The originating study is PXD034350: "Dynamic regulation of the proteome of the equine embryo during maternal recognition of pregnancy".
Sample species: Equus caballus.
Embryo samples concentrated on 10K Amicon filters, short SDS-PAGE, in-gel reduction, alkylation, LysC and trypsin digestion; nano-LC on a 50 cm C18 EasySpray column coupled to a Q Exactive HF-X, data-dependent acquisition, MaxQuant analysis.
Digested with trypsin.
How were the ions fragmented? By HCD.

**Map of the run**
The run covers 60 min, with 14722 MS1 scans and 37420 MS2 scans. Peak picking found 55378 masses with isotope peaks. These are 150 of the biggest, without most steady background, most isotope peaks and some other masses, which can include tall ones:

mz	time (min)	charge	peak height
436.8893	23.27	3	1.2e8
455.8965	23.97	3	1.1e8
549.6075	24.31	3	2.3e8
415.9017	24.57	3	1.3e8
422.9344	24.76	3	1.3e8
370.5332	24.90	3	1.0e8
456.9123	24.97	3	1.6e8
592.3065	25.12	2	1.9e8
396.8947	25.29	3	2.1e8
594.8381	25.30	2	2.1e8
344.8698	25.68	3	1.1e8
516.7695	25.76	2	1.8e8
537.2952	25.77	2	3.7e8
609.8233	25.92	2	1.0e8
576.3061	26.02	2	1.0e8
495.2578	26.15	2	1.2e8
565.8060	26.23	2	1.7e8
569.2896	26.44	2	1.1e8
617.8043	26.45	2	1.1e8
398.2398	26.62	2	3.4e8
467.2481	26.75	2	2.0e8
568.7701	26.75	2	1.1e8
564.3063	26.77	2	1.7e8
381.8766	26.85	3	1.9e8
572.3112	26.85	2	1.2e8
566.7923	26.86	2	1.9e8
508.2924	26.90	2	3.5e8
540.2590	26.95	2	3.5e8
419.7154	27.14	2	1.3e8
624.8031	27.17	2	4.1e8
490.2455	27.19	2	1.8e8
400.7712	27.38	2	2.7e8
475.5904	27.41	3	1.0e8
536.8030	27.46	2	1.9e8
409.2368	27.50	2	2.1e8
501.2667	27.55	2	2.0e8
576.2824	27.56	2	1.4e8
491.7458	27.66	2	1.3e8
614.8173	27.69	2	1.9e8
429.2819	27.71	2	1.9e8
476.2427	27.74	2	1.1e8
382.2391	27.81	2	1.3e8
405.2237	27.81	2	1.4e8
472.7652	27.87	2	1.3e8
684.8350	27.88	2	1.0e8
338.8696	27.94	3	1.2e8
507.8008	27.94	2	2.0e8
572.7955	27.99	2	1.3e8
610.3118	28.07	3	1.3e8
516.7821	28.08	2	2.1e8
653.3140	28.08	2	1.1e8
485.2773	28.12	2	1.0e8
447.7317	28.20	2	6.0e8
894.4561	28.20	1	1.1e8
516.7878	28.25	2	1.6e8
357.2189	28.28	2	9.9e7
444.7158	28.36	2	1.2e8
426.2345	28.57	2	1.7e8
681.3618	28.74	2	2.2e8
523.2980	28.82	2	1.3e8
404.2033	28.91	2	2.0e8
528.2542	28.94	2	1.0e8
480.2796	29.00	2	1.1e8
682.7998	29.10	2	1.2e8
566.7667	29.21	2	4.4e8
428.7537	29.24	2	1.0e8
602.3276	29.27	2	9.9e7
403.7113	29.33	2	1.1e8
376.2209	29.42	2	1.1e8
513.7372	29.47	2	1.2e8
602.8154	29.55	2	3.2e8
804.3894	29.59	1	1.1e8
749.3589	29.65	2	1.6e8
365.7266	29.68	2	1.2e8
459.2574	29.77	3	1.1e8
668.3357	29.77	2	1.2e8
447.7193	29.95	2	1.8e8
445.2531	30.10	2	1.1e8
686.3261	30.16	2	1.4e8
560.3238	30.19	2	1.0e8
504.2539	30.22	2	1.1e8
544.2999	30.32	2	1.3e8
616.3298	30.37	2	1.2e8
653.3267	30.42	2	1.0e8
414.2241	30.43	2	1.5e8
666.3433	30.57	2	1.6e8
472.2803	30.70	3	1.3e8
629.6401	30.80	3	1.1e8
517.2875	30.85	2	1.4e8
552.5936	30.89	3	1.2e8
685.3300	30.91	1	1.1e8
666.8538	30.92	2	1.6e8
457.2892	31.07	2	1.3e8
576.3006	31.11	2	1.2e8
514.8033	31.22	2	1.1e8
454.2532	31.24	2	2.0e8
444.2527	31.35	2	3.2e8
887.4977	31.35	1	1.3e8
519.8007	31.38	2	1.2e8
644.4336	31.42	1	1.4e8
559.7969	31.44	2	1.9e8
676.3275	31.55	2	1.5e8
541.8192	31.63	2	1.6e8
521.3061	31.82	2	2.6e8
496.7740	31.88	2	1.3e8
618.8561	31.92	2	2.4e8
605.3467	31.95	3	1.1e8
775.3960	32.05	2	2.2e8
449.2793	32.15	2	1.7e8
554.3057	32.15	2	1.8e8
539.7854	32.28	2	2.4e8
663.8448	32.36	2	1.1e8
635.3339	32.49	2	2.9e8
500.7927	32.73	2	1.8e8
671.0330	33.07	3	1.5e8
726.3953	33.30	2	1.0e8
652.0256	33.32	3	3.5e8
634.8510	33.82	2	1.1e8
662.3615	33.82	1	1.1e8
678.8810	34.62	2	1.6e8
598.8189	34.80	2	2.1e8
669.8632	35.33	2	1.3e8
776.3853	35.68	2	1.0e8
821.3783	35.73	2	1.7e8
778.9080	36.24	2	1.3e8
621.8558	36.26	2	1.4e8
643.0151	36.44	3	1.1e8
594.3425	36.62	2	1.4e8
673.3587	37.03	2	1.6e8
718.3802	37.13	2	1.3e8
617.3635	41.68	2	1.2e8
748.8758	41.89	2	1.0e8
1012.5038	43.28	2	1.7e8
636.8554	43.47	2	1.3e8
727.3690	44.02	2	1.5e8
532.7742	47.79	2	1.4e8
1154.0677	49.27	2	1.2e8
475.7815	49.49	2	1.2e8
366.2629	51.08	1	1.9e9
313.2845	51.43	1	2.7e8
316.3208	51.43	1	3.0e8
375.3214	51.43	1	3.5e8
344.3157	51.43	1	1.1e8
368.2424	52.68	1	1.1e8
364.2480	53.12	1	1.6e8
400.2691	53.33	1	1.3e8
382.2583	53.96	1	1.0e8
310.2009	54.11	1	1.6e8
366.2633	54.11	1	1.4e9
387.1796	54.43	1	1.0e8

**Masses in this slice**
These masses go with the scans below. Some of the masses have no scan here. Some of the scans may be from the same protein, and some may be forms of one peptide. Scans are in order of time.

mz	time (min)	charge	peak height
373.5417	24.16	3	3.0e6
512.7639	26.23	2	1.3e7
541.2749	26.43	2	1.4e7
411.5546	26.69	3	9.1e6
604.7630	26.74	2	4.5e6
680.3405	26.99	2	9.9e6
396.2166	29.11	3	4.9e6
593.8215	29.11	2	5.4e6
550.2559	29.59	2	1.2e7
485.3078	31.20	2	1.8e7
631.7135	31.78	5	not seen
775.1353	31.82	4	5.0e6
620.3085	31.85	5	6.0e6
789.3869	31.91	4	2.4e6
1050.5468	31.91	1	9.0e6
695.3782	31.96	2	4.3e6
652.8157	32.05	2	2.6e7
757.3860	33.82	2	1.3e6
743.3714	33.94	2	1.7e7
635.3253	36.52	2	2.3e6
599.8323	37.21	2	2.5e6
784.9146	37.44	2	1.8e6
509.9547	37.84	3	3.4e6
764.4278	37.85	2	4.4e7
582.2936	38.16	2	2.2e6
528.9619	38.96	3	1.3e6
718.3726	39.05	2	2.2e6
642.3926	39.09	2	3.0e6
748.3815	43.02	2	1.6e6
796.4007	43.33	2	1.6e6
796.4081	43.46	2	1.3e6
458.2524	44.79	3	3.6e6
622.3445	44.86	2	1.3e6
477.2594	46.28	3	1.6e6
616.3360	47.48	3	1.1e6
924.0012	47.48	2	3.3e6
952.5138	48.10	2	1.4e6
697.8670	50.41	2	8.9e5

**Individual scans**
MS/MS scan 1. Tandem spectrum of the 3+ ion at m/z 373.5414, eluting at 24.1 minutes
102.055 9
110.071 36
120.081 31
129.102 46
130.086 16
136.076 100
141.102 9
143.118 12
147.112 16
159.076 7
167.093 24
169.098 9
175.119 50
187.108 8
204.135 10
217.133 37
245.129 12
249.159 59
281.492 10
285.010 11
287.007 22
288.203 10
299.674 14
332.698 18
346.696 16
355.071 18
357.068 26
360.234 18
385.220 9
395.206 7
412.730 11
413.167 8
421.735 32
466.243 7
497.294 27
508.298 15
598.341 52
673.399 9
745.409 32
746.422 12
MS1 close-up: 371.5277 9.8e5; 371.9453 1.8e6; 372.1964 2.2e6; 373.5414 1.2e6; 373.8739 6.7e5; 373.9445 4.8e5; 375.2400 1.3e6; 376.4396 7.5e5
Leading candidate: YIPFTHGKR
Confidence: 0.95
Next best: none found
Peak assignments: imm(H) (110.071), imm(F) (120.081), imm(Y) (136.076), y1 (175.119), int PF-CO (217.133), int PF (245.129), a2 (249.159), y7+++ (281.492), y5++ (299.674), y3 (360.234), y7-H2O++ (412.730), y7++ (421.735), y4 (497.294), y5 (598.341), y6 (745.409)

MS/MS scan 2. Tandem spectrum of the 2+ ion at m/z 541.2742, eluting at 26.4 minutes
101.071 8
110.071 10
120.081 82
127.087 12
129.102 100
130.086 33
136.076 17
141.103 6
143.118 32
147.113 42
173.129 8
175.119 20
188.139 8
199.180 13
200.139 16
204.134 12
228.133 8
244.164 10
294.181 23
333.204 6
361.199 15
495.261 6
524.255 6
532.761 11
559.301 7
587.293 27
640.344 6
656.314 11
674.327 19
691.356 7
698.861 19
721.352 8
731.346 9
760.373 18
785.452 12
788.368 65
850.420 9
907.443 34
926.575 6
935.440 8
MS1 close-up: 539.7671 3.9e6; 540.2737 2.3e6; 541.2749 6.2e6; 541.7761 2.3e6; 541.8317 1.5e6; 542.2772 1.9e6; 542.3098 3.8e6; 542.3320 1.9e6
Leading candidate: [Carbamidomethyl]-RFPESNFK
Confidence: 0.70
Next best: something else 0.30
Peak assignments: imm(F) (120.081), y1-H2O (129.102), y1-NH3 (130.086), y1 (147.113), y2 (294.181), a2 (333.204), b2 (361.199), y4 (495.261), p-NH3++ (532.761), a4 (559.301), b4 (587.293), b5-H2O (656.314), b5 (674.327), y6 (721.352), a6 (760.373), b6 (788.368), a7 (907.443), b7 (935.440)

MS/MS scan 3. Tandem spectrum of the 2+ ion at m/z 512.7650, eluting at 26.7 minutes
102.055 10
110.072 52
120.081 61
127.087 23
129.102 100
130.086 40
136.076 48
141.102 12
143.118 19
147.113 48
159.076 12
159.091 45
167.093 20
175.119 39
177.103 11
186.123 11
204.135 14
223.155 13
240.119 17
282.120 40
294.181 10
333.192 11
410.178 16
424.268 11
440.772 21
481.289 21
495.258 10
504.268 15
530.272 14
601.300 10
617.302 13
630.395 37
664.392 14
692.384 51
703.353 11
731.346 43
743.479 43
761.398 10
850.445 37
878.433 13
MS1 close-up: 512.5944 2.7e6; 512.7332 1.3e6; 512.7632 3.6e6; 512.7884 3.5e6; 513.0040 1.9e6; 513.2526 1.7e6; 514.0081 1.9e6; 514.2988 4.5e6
Leading candidate: RFPESNFK
Confidence: 0.99
Next best: none found
Peak assignments: imm(E) (102.055), imm(F) (120.081), y1-H2O (129.102), y1-NH3 (130.086), y1 (147.113), y2 (294.181), y4 (495.258), b4 (530.272), b5 (617.302), a6 (703.353), b6 (731.346)

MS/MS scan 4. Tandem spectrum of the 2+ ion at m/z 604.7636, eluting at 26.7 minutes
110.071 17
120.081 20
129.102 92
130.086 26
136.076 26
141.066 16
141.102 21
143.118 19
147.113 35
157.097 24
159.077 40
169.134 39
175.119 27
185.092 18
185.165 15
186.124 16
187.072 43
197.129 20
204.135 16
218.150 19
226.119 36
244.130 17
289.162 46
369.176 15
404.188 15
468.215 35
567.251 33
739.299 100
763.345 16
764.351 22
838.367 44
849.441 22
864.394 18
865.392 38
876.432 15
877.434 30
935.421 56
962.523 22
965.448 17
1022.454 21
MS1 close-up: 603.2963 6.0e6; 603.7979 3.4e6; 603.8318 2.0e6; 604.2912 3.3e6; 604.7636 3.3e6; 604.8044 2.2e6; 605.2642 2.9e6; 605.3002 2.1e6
Leading candidate: GESPVD[Carbamidomethyl]YDGGR
Confidence: 0.75
Next best: something else 0.25
Peak assignments: imm(Y) (136.076), int SP-CO (157.097), a2 (159.077), int PV-CO (169.134), y1 (175.119), int SP (185.092), b2 (187.072), int PV (197.129), y3 (289.162), int PVD[Carbamidomethyl] (369.176), y4 (404.188), y8++ (468.215), y5 (567.251), y6 (739.299), y7 (838.367), y8 (935.421), y9 (1022.454)

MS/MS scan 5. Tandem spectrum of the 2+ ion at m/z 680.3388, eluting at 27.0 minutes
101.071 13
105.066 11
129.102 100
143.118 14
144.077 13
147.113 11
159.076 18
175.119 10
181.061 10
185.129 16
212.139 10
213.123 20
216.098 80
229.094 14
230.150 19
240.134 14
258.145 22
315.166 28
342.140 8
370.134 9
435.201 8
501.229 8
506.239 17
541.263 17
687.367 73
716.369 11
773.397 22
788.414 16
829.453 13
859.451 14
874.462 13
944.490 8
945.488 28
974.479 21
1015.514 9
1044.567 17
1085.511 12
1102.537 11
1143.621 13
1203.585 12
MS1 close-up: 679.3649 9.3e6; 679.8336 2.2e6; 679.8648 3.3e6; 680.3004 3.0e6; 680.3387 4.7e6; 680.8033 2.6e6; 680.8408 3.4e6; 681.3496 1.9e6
Leading candidate: [Carbamidomethyl]-VTQDATPGSALDK
Confidence: 0.80
Next best: something else 0.20
Peak assignments: imm(Q) (101.071), a1 (129.102), y1 (147.113), int SA (159.076), int AL (185.129), int GSA (216.098), a2 (230.150), b2-H2O (240.134), b2 (258.145), b4 (501.229), int PGSALD (541.263), y7 (687.367), y8 (788.414), y9 (859.451), y10 (974.479), y11-NH3 (1085.511), y11 (1102.537), y12 (1203.585)

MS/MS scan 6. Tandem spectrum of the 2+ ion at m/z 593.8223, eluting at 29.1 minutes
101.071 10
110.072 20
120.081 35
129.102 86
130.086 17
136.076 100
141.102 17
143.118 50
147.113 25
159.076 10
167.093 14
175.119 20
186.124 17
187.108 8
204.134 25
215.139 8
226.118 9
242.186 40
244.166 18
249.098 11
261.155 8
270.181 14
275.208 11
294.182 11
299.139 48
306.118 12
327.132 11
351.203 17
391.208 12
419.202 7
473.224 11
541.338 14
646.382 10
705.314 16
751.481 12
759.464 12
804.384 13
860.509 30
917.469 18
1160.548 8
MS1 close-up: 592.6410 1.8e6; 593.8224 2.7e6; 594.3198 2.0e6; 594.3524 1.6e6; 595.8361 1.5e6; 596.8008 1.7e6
Leading candidate: YYTLEEIKK
Confidence: 0.99
Next best: none found
Peak assignments: y1-H2O (129.102), y1-NH3 (130.086), imm(Y) (136.076), y1 (147.113), y2 (275.208), a2 (299.139), b2 (327.132), int TLEE (473.224), y5 (646.382), y6 (759.464), y7 (860.509)

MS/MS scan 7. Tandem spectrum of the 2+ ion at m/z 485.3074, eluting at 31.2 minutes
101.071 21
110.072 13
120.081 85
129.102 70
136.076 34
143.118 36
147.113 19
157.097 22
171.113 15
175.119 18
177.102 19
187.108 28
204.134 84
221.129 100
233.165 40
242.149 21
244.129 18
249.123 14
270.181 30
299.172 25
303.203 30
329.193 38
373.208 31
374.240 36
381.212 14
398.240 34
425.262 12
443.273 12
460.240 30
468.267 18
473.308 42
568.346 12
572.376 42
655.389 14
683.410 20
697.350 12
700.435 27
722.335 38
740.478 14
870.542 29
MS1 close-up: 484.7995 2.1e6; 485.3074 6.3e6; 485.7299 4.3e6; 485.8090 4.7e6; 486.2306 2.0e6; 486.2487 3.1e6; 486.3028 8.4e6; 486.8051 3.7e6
Leading candidate: none found

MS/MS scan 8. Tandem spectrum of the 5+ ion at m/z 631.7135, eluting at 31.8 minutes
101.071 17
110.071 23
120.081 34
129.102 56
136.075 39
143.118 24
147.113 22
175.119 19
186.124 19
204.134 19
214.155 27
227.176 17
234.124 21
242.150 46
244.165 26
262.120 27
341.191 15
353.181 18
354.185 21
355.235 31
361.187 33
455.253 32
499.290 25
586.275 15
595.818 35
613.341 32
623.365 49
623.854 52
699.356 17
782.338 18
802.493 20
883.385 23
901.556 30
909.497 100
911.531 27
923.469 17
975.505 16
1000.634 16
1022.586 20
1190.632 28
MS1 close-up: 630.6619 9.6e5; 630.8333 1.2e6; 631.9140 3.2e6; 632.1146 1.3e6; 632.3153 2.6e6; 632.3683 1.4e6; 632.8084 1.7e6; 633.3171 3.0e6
Leading candidate: RPSPNDDTLDEGVGLVHSSTAAEH[Carbamidomethyl]IPSPAK
Confidence: 0.10
Next best: RPSPNDDTLDEGVGLVH[Carbamidomethyl]SSTAAEHIPSPAK 0.10; RPSPNDDTLD[Carbamidomethyl]EGVGLVHSSTAAEHIPSPAK 0.05; RPSPNDDTLDE[Carbamidomethyl]GVGLVHSSTAAEHIPSPAK 0.05; something else 0.70
Too few site-determining ions to place the modification firmly.
Peak assignments under the best match: imm(H) (110.071), y1-H2O (129.102), y1 (147.113), b3 (341.191), b7 (782.338), b8 (883.385)

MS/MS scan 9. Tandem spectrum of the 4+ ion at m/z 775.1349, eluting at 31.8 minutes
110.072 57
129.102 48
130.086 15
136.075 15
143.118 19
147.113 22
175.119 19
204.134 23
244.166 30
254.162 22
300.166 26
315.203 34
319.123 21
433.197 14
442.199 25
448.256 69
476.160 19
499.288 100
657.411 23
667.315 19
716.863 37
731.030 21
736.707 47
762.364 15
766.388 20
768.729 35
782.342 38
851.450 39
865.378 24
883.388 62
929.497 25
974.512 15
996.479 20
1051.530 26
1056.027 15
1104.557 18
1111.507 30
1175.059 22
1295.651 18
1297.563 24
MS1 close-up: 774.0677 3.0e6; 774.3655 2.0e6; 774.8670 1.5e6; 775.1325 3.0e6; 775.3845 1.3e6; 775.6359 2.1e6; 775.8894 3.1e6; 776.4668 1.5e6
Leading candidate: RPSPNDDTLDEGVGLVHSSTAAEHIPSPAK
Confidence: 0.99
Next best: none found
Peak assignments: imm(H) (110.072), y1-H2O (129.102), y1-NH3 (130.086), y1 (147.113), b2 (254.162), y3 (315.203), b8-H2O++ (433.197), b8++ (442.199), y5 (499.288), b6 (667.315), y14++ (716.863), b7 (782.342), y17++ (851.450), b8-H2O (865.378), b8 (883.388), y19++ (929.497), b9 (996.479), y21++ (1051.530), y11-NH3 (1104.557), b10 (1111.507), b23++ (1175.059), y13 (1295.651), b12 (1297.563)

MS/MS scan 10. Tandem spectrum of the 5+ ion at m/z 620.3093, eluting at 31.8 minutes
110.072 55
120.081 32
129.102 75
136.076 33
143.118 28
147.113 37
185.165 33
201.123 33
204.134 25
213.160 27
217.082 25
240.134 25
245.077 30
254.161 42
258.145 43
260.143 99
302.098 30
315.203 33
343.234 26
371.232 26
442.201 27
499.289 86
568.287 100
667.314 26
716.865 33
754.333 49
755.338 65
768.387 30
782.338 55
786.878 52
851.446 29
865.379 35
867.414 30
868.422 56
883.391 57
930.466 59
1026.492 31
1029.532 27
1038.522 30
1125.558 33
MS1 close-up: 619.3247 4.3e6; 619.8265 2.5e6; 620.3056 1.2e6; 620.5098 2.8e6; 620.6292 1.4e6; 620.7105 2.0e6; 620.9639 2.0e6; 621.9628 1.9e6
Same neutral mass as scan 9, in a different charge state and at about the same time. Shared peaks include that scan's b7, b8, b8++, y1, y3, y5, y14++ and y17++.
Leading candidate: RPSPNDDTLDEGVGLVHSSTAAEHIPSPAK
Confidence: 0.90
Next best: none found
Peak assignments: imm(H) (110.072), y1-H2O (129.102), y1 (147.113), y2-NH3 (201.123), b2 (254.161), int DEG (302.098), y3 (315.203), b8++ (442.201), y5 (499.289), b6 (667.314), y14++ (716.865), b7 (782.338), y17++ (851.446), b8-H2O (865.379), b8 (883.391)

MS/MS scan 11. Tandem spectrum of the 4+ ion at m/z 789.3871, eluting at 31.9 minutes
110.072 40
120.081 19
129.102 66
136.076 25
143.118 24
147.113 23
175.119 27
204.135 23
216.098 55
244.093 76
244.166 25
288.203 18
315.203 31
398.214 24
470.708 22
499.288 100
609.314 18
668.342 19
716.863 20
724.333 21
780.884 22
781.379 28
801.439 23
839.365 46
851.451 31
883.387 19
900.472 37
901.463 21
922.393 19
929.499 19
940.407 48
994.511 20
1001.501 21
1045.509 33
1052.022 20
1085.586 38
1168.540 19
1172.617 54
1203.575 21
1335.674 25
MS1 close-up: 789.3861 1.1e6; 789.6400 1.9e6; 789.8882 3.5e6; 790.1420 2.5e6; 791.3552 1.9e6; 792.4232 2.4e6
Leading candidate: [Carbamidomethyl]-RPSPNDDTLDEGVGLVHSSTAAEHIPSPAK
Confidence: 0.30
Next best: something else 0.70
Peak assignments: imm(H) (110.072), y1-H2O (129.102), y1 (147.113), y3 (315.203), b3 (398.214), b8++ (470.708), y5 (499.288), b5 (609.314), y14++ (716.863), b6 (724.333), b7 (839.365), y17++ (851.451), b8-H2O (922.393), y19++ (929.499), b8 (940.407), b10 (1168.540), b23++ (1203.575)

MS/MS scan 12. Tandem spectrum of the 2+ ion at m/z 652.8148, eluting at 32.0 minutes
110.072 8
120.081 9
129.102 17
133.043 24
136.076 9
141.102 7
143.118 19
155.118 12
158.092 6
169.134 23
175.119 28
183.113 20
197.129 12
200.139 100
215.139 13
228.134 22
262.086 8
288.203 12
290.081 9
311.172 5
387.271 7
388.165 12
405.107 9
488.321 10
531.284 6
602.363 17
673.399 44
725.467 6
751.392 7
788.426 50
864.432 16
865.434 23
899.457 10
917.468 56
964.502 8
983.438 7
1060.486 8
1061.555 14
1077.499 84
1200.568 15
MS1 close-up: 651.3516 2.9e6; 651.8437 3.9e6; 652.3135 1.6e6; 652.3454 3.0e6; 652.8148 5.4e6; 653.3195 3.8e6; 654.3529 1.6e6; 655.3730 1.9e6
Leading candidate: NLC[Carbamidomethyl]EDANTVLR
Confidence: 0.99
Next best: none found
Peak assignments: imm(C(cam)) (133.043), y1-NH3 (158.092), y1 (175.119), a2 (200.139), b2 (228.134), int C[Carbamidomethyl]E-CO (262.086), y2 (288.203), int C[Carbamidomethyl]E (290.081), y3 (387.271), b3 (388.165), int C[Carbamidomethyl]ED (405.107), y4 (488.321), y5 (602.363), y6 (673.399), y7 (788.426), y8-H2O (899.457), y8 (917.468), y9 (1077.499)

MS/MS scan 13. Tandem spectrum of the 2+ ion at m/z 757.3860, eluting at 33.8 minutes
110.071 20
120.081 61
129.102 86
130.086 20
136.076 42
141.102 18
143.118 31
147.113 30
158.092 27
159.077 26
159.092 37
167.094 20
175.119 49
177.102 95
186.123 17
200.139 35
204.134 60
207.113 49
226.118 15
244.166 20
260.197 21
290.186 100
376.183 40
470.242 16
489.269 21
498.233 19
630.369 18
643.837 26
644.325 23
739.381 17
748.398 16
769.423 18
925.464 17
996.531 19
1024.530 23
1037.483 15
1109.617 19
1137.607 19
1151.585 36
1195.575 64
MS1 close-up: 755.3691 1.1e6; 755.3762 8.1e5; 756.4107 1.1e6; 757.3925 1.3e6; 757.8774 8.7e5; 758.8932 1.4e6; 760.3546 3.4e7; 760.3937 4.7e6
Leading candidate: no peptide assigned

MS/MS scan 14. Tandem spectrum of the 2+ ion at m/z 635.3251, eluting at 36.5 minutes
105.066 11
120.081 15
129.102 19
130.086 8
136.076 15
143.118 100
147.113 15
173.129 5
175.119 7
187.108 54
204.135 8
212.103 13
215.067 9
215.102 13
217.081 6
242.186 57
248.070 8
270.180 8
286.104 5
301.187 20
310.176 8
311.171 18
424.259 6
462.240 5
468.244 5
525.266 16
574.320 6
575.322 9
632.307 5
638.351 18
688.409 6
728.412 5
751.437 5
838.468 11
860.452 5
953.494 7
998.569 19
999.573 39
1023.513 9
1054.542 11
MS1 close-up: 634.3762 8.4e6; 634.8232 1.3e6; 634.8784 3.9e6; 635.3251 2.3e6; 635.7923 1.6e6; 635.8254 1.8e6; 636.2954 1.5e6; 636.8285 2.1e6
Leading candidate: DVTDSIIGSAYK picked at isotope +1
Confidence: 0.99
Next best: none found
Peak assignments: y1-H2O (129.102), y1-NH3 (130.086), imm(Y) (136.076), y1 (147.113), a2 (187.108), b2 (215.102), y2 (310.176), y4 (468.244), y5 (525.266), y6 (638.351), y7 (751.437), y8 (838.468), y9 (953.494), y10 (1054.542)

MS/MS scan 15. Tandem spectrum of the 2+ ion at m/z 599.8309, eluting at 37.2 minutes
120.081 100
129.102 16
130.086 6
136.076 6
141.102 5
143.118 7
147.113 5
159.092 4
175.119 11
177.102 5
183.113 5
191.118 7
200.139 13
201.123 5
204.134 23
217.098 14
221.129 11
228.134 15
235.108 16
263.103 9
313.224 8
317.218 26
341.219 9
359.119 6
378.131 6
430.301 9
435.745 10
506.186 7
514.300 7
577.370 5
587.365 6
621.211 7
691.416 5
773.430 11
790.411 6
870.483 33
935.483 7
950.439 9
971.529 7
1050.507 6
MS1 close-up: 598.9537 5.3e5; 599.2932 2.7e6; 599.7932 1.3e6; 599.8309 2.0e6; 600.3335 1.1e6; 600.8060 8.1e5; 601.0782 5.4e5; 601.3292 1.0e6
Leading candidate: LNTPGELWIR
Confidence: 0.99
Next best: none found
Peak assignments: imm(W) (159.092), y1 (175.119), a2 (200.139), b2 (228.134), y7++ (435.745), y4 (587.365), y6 (773.430), y7 (870.483), y8 (971.529)

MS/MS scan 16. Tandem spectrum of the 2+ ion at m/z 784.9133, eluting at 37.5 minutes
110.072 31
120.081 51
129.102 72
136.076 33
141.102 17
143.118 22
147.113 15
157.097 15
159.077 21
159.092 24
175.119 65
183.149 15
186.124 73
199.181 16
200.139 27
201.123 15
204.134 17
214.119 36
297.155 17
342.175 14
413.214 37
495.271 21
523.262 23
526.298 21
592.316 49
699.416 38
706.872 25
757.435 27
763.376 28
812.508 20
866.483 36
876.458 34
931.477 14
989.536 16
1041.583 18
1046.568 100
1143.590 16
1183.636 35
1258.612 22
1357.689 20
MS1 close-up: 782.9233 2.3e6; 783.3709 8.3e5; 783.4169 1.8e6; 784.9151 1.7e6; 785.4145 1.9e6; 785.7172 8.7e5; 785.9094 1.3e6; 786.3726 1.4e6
Leading candidate: GVTGAHGLLC[Carbamidomethyl]LLSDR
Confidence: 0.98
Next best: none found
Peak assignments: imm(H) (110.072), a2 (129.102), b2 (157.097), int TG (159.077), y1 (175.119), int VT (201.123), b4-H2O (297.155), y8++ (495.271), b6 (523.262), y10++ (592.316), y13++ (706.872), y6 (763.376), y7 (876.458), y8 (989.536), y9 (1046.568), y10 (1183.636)

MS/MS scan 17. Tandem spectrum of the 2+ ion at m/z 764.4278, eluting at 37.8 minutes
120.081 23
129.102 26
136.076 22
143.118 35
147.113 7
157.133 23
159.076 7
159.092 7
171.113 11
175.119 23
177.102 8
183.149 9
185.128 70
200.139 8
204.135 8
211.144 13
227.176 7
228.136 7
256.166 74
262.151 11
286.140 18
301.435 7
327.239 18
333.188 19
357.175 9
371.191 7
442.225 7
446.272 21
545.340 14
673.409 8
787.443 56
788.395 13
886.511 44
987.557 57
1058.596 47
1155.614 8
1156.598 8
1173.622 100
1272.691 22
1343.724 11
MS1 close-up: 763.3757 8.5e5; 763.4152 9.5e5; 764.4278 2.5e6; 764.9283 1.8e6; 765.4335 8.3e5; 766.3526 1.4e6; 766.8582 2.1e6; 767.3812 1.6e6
Leading candidate: LAAVDATVNQVLASR
Confidence: 0.99
Next best: none found
Peak assignments: int AV-CO (143.118), a2 (157.133), int AS (159.076), int AV (171.113), y1 (175.119), b2 (185.128), int QV-CO (200.139), int QV (228.136), b3 (256.166), y2 (262.151), int AVD (286.140), y3 (333.188), int AAVD (357.175), y4 (446.272), y5 (545.340), y7 (787.443), y8 (886.511), y9 (987.557), y10 (1058.596), y11-H2O (1155.614), y11-NH3 (1156.598), y11 (1173.622), y12 (1272.691), y13 (1343.724)

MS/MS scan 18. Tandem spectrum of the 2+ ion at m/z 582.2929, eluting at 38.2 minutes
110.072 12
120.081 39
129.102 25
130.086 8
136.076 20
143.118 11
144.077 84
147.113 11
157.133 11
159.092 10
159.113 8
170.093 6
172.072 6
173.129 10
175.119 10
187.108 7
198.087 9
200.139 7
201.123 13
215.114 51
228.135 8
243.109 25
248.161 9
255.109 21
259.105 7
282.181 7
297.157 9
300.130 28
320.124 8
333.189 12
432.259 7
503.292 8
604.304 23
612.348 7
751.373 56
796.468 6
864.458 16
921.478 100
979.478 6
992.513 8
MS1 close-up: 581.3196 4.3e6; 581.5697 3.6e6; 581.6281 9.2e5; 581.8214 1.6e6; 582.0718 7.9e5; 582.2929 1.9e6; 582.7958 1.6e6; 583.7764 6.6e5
Leading candidate: no reliable match

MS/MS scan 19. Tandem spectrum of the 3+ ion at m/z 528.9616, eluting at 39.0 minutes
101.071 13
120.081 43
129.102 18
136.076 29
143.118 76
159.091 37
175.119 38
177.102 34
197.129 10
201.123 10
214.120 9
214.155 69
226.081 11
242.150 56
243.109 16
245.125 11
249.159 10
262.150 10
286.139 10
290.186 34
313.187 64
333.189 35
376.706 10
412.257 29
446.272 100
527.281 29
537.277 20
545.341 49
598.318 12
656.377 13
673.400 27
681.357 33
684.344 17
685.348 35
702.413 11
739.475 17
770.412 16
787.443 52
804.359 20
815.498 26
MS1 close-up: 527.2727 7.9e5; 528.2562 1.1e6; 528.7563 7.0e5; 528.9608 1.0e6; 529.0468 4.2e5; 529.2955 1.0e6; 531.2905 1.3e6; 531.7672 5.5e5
Relative to scan 17, the neutral mass is about 57.02 Da heavier. The peaks in common include scan 17's y1, y2, y3, y4, y5 and y7. Moved by the same mass: that scan's b2 to 242.150, b3 to 313.187.
Leading candidate: [Carbamidomethyl]-LAAVDATVNQVLASR
Confidence: 0.75
Next best: something else 0.25
Peak assignments: imm(Q) (101.071), a1 (143.118), y1 (175.119), int TV (201.123), int VN (214.120), a2 (214.155), b2 (242.150), int NQ (243.109), y2-NH3 (245.125), y2 (262.150), int AVD (286.139), b3 (313.187), y3 (333.189), b4 (412.257), y4 (446.272), b5 (527.281), y5 (545.341), b6 (598.318), y6-NH3 (656.377), y6 (673.400), b7-H2O (681.357), y7-NH3 (770.412), y7 (787.443)

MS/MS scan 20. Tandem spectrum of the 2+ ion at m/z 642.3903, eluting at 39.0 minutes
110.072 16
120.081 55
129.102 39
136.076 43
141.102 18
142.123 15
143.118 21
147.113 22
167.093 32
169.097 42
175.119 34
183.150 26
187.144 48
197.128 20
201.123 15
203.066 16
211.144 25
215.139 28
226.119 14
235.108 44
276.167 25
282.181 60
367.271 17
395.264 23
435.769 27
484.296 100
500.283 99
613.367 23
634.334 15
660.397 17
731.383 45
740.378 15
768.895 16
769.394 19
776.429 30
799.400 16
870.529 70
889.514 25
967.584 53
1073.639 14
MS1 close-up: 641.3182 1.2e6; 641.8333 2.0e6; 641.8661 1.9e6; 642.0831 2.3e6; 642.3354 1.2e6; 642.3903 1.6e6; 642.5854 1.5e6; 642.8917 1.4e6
Leading candidate: IPALLYLPQQK
Confidence: 0.99
Next best: none found
Peak assignments: y1-H2O (129.102), imm(Y) (136.076), y1 (147.113), a2 (183.150), b2 (211.144), b3 (282.181), a4 (367.271), b4 (395.264), y4 (500.283), y5 (613.367), y6 (776.429), y7 (889.514), y9 (1073.639)

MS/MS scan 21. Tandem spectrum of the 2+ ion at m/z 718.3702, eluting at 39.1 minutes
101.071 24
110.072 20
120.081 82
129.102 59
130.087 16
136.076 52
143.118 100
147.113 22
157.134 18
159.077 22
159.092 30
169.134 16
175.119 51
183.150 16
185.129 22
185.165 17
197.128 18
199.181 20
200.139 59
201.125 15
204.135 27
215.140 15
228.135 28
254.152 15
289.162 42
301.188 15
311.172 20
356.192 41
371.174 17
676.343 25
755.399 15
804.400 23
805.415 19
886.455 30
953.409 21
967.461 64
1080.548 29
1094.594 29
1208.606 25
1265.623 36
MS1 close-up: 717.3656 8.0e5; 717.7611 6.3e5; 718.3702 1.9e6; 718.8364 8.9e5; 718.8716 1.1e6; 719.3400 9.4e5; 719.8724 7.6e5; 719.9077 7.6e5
Leading candidate: [Carbamidomethyl]-LGQIYQSWLDR
Confidence: 0.80
Next best: something else 0.20
Peak assignments: imm(Q) (101.071), imm(Y) (136.076), a1 (143.118), imm(W) (159.092), y1 (175.119), a2 (200.139), b2 (228.135), b3 (356.192), y5 (676.343), y6 (804.400), y7 (967.461), y8 (1080.548), y9 (1208.606), y10 (1265.623)

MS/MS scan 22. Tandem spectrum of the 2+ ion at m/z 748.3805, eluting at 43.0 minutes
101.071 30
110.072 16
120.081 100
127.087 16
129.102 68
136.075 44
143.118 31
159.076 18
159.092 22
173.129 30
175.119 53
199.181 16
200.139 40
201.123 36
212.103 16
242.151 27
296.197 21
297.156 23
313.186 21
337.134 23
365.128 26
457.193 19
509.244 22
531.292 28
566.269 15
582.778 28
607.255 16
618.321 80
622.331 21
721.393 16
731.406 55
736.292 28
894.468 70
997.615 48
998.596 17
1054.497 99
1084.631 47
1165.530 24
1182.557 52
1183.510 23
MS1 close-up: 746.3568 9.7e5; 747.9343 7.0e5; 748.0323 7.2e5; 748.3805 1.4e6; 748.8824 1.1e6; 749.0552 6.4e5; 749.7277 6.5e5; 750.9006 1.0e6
Leading candidate: LSIQC[Carbamidomethyl]YLSALD[Carbamidomethyl]R
Confidence: 0.70
Next best: something else 0.30
Peak assignments: imm(Q) (101.071), imm(Y) (136.075), int SA (159.076), a2 (173.129), y1 (175.119), b2 (201.123), int IQ (242.151), b3-H2O (296.197), y4 (531.292), y9-H2O++ (582.778), y5 (618.321), y6 (731.406), y7 (894.468), y8 (1054.497), y9-NH3 (1165.530), y9 (1182.557)

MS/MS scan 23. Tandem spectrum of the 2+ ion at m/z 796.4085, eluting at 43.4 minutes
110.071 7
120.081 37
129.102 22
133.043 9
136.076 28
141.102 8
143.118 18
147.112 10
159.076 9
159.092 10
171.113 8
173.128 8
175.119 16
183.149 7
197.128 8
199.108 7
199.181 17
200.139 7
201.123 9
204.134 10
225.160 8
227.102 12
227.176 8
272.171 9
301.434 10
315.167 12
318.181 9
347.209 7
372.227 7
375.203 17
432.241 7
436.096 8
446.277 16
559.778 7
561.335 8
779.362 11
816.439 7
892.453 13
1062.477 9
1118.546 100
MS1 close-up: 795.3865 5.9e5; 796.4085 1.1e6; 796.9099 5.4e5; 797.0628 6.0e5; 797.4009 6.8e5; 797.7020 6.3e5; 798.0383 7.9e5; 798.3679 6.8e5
Leading candidate: GLFGVPELSSPEGFR
Confidence: 0.99
Next best: none found
Peak assignments: imm(F) (120.081), a2 (143.118), b2 (171.113), int LS-CO (173.128), y1 (175.119), int VP (197.128), int PE-CO (199.108), int LS (201.123), int PE (227.102), b3 (318.181), a4 (347.209), b4 (375.203), y10++ (559.778), y7 (779.362), y8 (892.453), y10 (1118.546)

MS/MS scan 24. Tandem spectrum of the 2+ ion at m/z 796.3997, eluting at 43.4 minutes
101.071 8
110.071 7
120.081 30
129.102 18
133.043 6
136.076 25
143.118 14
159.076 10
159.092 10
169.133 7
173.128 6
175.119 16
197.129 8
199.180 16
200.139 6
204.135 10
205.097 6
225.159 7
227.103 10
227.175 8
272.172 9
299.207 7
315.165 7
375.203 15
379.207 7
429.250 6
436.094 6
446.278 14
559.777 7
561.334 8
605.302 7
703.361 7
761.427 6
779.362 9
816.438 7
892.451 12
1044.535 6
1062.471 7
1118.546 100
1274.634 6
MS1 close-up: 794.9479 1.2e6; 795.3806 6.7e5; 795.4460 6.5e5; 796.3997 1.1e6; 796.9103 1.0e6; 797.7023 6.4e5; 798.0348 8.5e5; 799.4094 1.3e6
The same precursor as scan 23 and at about the same time. Recurring here: scan 23's b4, y1, y7, y8, y10 and y10++.
Leading candidate: GLFGVPELSSPEGFR
Confidence: 0.90
Next best: none found
Peak assignments: imm(F) (120.081), a2 (143.118), int VP-CO (169.133), y1 (175.119), int VP (197.129), int FG (205.097), int PE (227.103), b4 (375.203), y3 (379.207), y10++ (559.777), y5 (605.302), y7 (779.362), y8 (892.451), y10 (1118.546), y12 (1274.634)

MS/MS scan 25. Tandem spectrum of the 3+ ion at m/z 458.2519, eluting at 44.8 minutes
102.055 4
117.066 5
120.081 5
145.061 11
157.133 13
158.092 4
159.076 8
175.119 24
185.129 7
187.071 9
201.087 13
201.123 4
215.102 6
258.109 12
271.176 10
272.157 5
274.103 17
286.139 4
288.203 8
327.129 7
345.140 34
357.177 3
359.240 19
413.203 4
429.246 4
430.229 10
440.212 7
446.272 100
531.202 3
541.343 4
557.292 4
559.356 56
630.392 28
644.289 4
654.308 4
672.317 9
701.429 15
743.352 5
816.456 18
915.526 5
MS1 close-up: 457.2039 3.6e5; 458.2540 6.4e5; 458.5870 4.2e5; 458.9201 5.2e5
Leading candidate: SGEAIVDAALSALR
Confidence: 0.99
Next best: none found
Peak assignments: imm(E) (102.055), a2 (117.066), b2 (145.061), int AI-CO (157.133), y1-NH3 (158.092), int SA (159.076), y1 (175.119), int AI (185.129), int GE (187.071), int EA (201.087), int LS (201.123), int VD (215.102), int GEA (258.109), y2-NH3 (271.176), b3 (274.103), int VDA (286.139), y2 (288.203), b4-H2O (327.129), b4 (345.140), int VDAA (357.177), y3 (359.240), y4-NH3 (429.246), b5-H2O (440.212), y4 (446.272), y5-H2O (541.343), b6 (557.292), y5 (559.356), y6 (630.392), b7-H2O (654.308), b7 (672.317), y7 (701.429), b8 (743.352), y8 (816.456), y9 (915.526)

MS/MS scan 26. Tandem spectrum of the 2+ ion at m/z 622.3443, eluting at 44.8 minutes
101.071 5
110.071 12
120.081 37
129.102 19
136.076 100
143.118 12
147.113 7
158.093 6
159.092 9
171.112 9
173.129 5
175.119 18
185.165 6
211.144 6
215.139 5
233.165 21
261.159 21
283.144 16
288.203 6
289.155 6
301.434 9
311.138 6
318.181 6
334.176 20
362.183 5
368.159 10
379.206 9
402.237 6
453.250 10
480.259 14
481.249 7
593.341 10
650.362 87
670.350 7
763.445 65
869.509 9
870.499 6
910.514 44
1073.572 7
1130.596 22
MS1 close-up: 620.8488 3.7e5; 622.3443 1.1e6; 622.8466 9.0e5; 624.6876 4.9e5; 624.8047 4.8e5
Leading candidate: LGYFLGLTGFR
Confidence: 0.99
Next best: none found
Peak assignments: imm(F) (120.081), imm(Y) (136.076), a2 (143.118), y1-NH3 (158.093), b2 (171.112), y1 (175.119), int LT (215.139), int FL-CO (233.165), int FL (261.159), int YF-CO (283.144), int YF (311.138), int FLG (318.181), b3 (334.176), y3-NH3 (362.183), int GYF (368.159), y3 (379.206), a4 (453.250), y4 (480.259), b4 (481.249), y5 (593.341), y6 (650.362), y7 (763.445), y8 (910.514), y9 (1073.572), y10 (1130.596)

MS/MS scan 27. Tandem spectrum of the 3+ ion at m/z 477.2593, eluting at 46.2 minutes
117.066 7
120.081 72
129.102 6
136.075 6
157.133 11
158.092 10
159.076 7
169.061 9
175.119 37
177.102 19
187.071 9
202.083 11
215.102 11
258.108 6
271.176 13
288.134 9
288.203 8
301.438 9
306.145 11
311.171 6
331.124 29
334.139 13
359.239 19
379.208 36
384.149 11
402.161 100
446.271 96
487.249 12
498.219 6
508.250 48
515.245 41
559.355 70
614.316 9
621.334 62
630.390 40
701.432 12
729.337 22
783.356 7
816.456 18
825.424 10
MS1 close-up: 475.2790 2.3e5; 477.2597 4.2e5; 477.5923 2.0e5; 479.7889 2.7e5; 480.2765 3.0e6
Compared with scan 25, the neutral mass is about 57.02 Da heavier. Recurring here: that scan's y1, y2, y3, y4, y5, y6, y7 and y8. Moved by the same mass: that scan's b2 to 202.083, b3 to 331.124, b4 to 402.161, b6 to 614.316, b7 to 729.337.
Leading candidate: [Carbamidomethyl]-SGEAIVDAALSALR
Confidence: 0.65
Next best: SGE[Carbamidomethyl]AIVDAALSALR 0.05; something else 0.30
Too few site-determining ions to place the modification firmly.
Peak assignments under the best match: a1 (117.066), y1-NH3 (158.092), int SA (159.076), int GE-H2O (169.061), y1 (175.119), int GE (187.071), b2 (202.083), int VD (215.102), int GEA (258.108), y2-NH3 (271.176), y2 (288.203), b3 (331.124), y3 (359.239), b4-H2O (384.149), b4 (402.161), y4 (446.271), a5 (487.249), b5 (515.245), y5 (559.355), b6 (614.316), y6 (630.390), y7 (701.432), b7 (729.337), y8 (816.456)

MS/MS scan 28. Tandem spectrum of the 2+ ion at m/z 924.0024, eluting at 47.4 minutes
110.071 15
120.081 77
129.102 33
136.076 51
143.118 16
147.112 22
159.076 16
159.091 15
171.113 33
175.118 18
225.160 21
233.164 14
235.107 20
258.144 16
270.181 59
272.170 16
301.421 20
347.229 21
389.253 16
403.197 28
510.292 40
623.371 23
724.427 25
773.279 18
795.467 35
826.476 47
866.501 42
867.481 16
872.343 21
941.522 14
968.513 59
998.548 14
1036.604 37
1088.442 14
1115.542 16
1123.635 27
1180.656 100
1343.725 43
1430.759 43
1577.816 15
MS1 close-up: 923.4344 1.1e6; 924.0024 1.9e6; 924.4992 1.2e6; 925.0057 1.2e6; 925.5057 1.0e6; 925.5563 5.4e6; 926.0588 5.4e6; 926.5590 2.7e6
Leading candidate: IGVFSYGSGLAATLYSLK
Confidence: 0.99
Next best: none found
Peak assignments: imm(F) (120.081), y1-H2O (129.102), imm(Y) (136.076), a2 (143.118), y1 (147.112), b2 (171.113), int FS (235.107), int SGL (258.144), b3 (270.181), y3 (347.229), y4 (510.292), y5 (623.371), y6 (724.427), y7 (795.467), y8 (866.501), y10 (1036.604), y11 (1123.635), y12 (1180.656), y13 (1343.725), y14 (1430.759), y15 (1577.816)

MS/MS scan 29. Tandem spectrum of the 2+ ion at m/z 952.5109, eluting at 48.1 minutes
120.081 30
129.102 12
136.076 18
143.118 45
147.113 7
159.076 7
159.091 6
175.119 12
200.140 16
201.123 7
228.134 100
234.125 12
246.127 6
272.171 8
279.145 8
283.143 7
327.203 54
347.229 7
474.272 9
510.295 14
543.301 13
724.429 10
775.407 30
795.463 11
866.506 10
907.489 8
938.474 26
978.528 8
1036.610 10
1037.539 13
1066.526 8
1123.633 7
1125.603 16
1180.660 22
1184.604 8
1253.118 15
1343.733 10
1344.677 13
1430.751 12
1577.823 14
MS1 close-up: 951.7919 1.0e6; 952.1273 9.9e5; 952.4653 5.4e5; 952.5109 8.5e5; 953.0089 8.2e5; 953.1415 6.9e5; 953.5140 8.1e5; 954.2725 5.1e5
Compared with scan 28, this peptide measures about 57.02 Da heavier. Recurring here: scan 28's y7, y8, y10, y11, y12, y13, y14 and y15. Moved by the same mass: that scan's b2 to 228.134, b3 to 327.203.
Leading candidate: [Carbamidomethyl]-IGVFSYGSGLAATLYSLK
Confidence: 0.70
Next best: something else 0.30
Peak assignments: imm(F) (120.081), y1-H2O (129.102), imm(Y) (136.076), a1 (143.118), y1 (147.113), a2 (200.140), int SL (201.123), b2 (228.134), b3 (327.203), y3 (347.229), b4 (474.272), y4 (510.295), b5-H2O (543.301), y6 (724.429), y7 (795.463), y8 (866.506), y10 (1036.610), y11 (1123.633), y12 (1180.660), y13 (1343.733), y14 (1430.751), y15 (1577.823)

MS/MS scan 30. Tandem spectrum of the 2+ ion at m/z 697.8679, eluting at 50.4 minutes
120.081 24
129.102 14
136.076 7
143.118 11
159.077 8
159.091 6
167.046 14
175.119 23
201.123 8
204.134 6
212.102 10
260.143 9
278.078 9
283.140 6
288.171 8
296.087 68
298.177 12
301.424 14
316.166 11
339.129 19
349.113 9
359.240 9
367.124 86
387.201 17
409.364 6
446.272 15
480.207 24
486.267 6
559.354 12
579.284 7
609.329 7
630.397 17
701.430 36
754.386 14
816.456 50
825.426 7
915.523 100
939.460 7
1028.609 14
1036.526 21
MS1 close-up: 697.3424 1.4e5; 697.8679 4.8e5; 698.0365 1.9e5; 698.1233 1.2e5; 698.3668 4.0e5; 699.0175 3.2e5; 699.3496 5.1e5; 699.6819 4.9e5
Compared with scan 25, this peptide measures about 21.99 Da heavier. Shared peaks include scan 25's y1, y3, y4, y5, y6, y7, y8 and y9. Moved by the same mass: scan 25's b3 to 296.087, b4 to 367.124, b6 to 579.284.
Leading candidate: SGEAIVDAALSALR and a sodium ion in place of a proton (+21.982 Da), position not fixed by the fragments
Confidence: 0.90
Next best: none found
Peak assignments: int SA (159.077), y1 (175.119), int LS (201.123), b3-H2O (278.078), b3 (296.087), a4 (339.129), b4-H2O (349.113), y3 (359.240), b4 (367.124), y4 (446.272), b5 (480.207), y5 (559.354), b6 (579.284), y6 (630.397), y7 (701.430), y8 (816.456), y9 (915.523), y10 (1028.609)

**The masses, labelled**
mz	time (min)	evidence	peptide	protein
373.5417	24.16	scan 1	YIPFTHGKR	RER1
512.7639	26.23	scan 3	RFPESNFK	Uncharacterized protein (A0A9L0RG39)
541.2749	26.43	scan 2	[Carbamidomethyl]-RFPESNFK (uncertain)	Uncharacterized protein (A0A9L0RG39), if the peptide is right
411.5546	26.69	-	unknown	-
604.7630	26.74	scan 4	GESPVD[Carbamidomethyl]YDGGR (uncertain)	PDIA6, if the peptide is right
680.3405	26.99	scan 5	[Carbamidomethyl]-VTQDATPGSALDK (uncertain)	HMGCS1, if the peptide is right
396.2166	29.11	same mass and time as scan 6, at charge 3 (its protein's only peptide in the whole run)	YYTLEEIKK	CYB5A (rests on one peptide)
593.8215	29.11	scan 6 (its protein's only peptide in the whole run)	YYTLEEIKK	CYB5A (rests on one peptide)
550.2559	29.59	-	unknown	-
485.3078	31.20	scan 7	unknown	-
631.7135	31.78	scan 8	RPSPNDDTLDEGVGLVHSSTAAEH[Carbamidomethyl]IPSPAK (only a guess)	HMGCS1, if the peptide is right
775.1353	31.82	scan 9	RPSPNDDTLDEGVGLVHSSTAAEHIPSPAK	HMGCS1
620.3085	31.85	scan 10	RPSPNDDTLDEGVGLVHSSTAAEHIPSPAK	HMGCS1
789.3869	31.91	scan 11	[Carbamidomethyl]-RPSPNDDTLDEGVGLVHSSTAAEHIPSPAK (only a guess)	HMGCS1, if the peptide is right
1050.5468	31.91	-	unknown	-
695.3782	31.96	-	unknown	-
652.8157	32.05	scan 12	NLC[Carbamidomethyl]EDANTVLR	Uncharacterized protein (A0A9L0RG39)
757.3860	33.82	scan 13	unknown	-
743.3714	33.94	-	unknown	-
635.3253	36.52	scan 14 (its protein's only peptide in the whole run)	DVTDSIIGSAYK picked at isotope +1	NEU2 (rests on one peptide)
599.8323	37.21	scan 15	LNTPGELWIR	ACSF2
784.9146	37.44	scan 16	GVTGAHGLLC[Carbamidomethyl]LLSDR	GRHPR
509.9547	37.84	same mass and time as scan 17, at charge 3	LAAVDATVNQVLASR	PDIA6
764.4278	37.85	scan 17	LAAVDATVNQVLASR	PDIA6
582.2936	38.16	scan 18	unknown	-
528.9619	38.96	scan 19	[Carbamidomethyl]-LAAVDATVNQVLASR (uncertain)	PDIA6, if the peptide is right
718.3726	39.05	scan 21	[Carbamidomethyl]-LGQIYQSWLDR (uncertain)	RER1, if the peptide is right
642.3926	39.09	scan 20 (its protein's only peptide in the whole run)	IPALLYLPQQK	NEU2 (rests on one peptide)
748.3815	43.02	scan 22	LSIQC[Carbamidomethyl]YLSALD[Carbamidomethyl]R (uncertain)	HMGCS1, if the peptide is right
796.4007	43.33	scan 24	GLFGVPELSSPEGFR	MIPEP
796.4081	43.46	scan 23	GLFGVPELSSPEGFR	MIPEP
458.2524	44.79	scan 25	SGEAIVDAALSALR	PDIA6
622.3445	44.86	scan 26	LGYFLGLTGFR	HIBCH
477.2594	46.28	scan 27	[Carbamidomethyl]-SGEAIVDAALSALR (uncertain)	PDIA6, if the peptide is right
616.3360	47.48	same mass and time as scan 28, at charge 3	IGVFSYGSGLAATLYSLK	HMGCS1
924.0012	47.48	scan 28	IGVFSYGSGLAATLYSLK	HMGCS1
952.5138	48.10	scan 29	[Carbamidomethyl]-IGVFSYGSGLAATLYSLK (uncertain)	HMGCS1, if the peptide is right
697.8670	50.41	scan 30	SGEAIVDAALSALR with a sodium ion in place of a proton (+21.982 Da) (unlocalised)	PDIA6

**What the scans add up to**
- Scans 3 and 12: 2 peptides of Uncharacterized protein (LOC102148236, A0A9L0RG39). These scans cover residues 129-139 and 146-153 of its 394 residues. Scan 2 may belong here too.
- Scans 9, 10 and 28: 2 peptides of Hydroxymethylglutaryl-CoA synthase (HMGCS1, A0A9L0R3B1). These scans cover residues 416-433 and 515-544 of its 566 residues. Scans 5, 8, 11, 22 and 29 may belong here too.
- Scans 14 and 20: 2 peptides of exo-alpha-sialidase (NEU2, A0A3Q2HWQ9). These scans cover residues 60-70 and 179-190 of its 417 residues.
- Scans 17, 25 and 30: 2 peptides of Protein disulfide-isomerase A6 (PDIA6, A0A9L0RAL3). These scans cover residues 119-132 and 217-231 of its 483 residues. Scans 4, 19 and 27 may belong here too.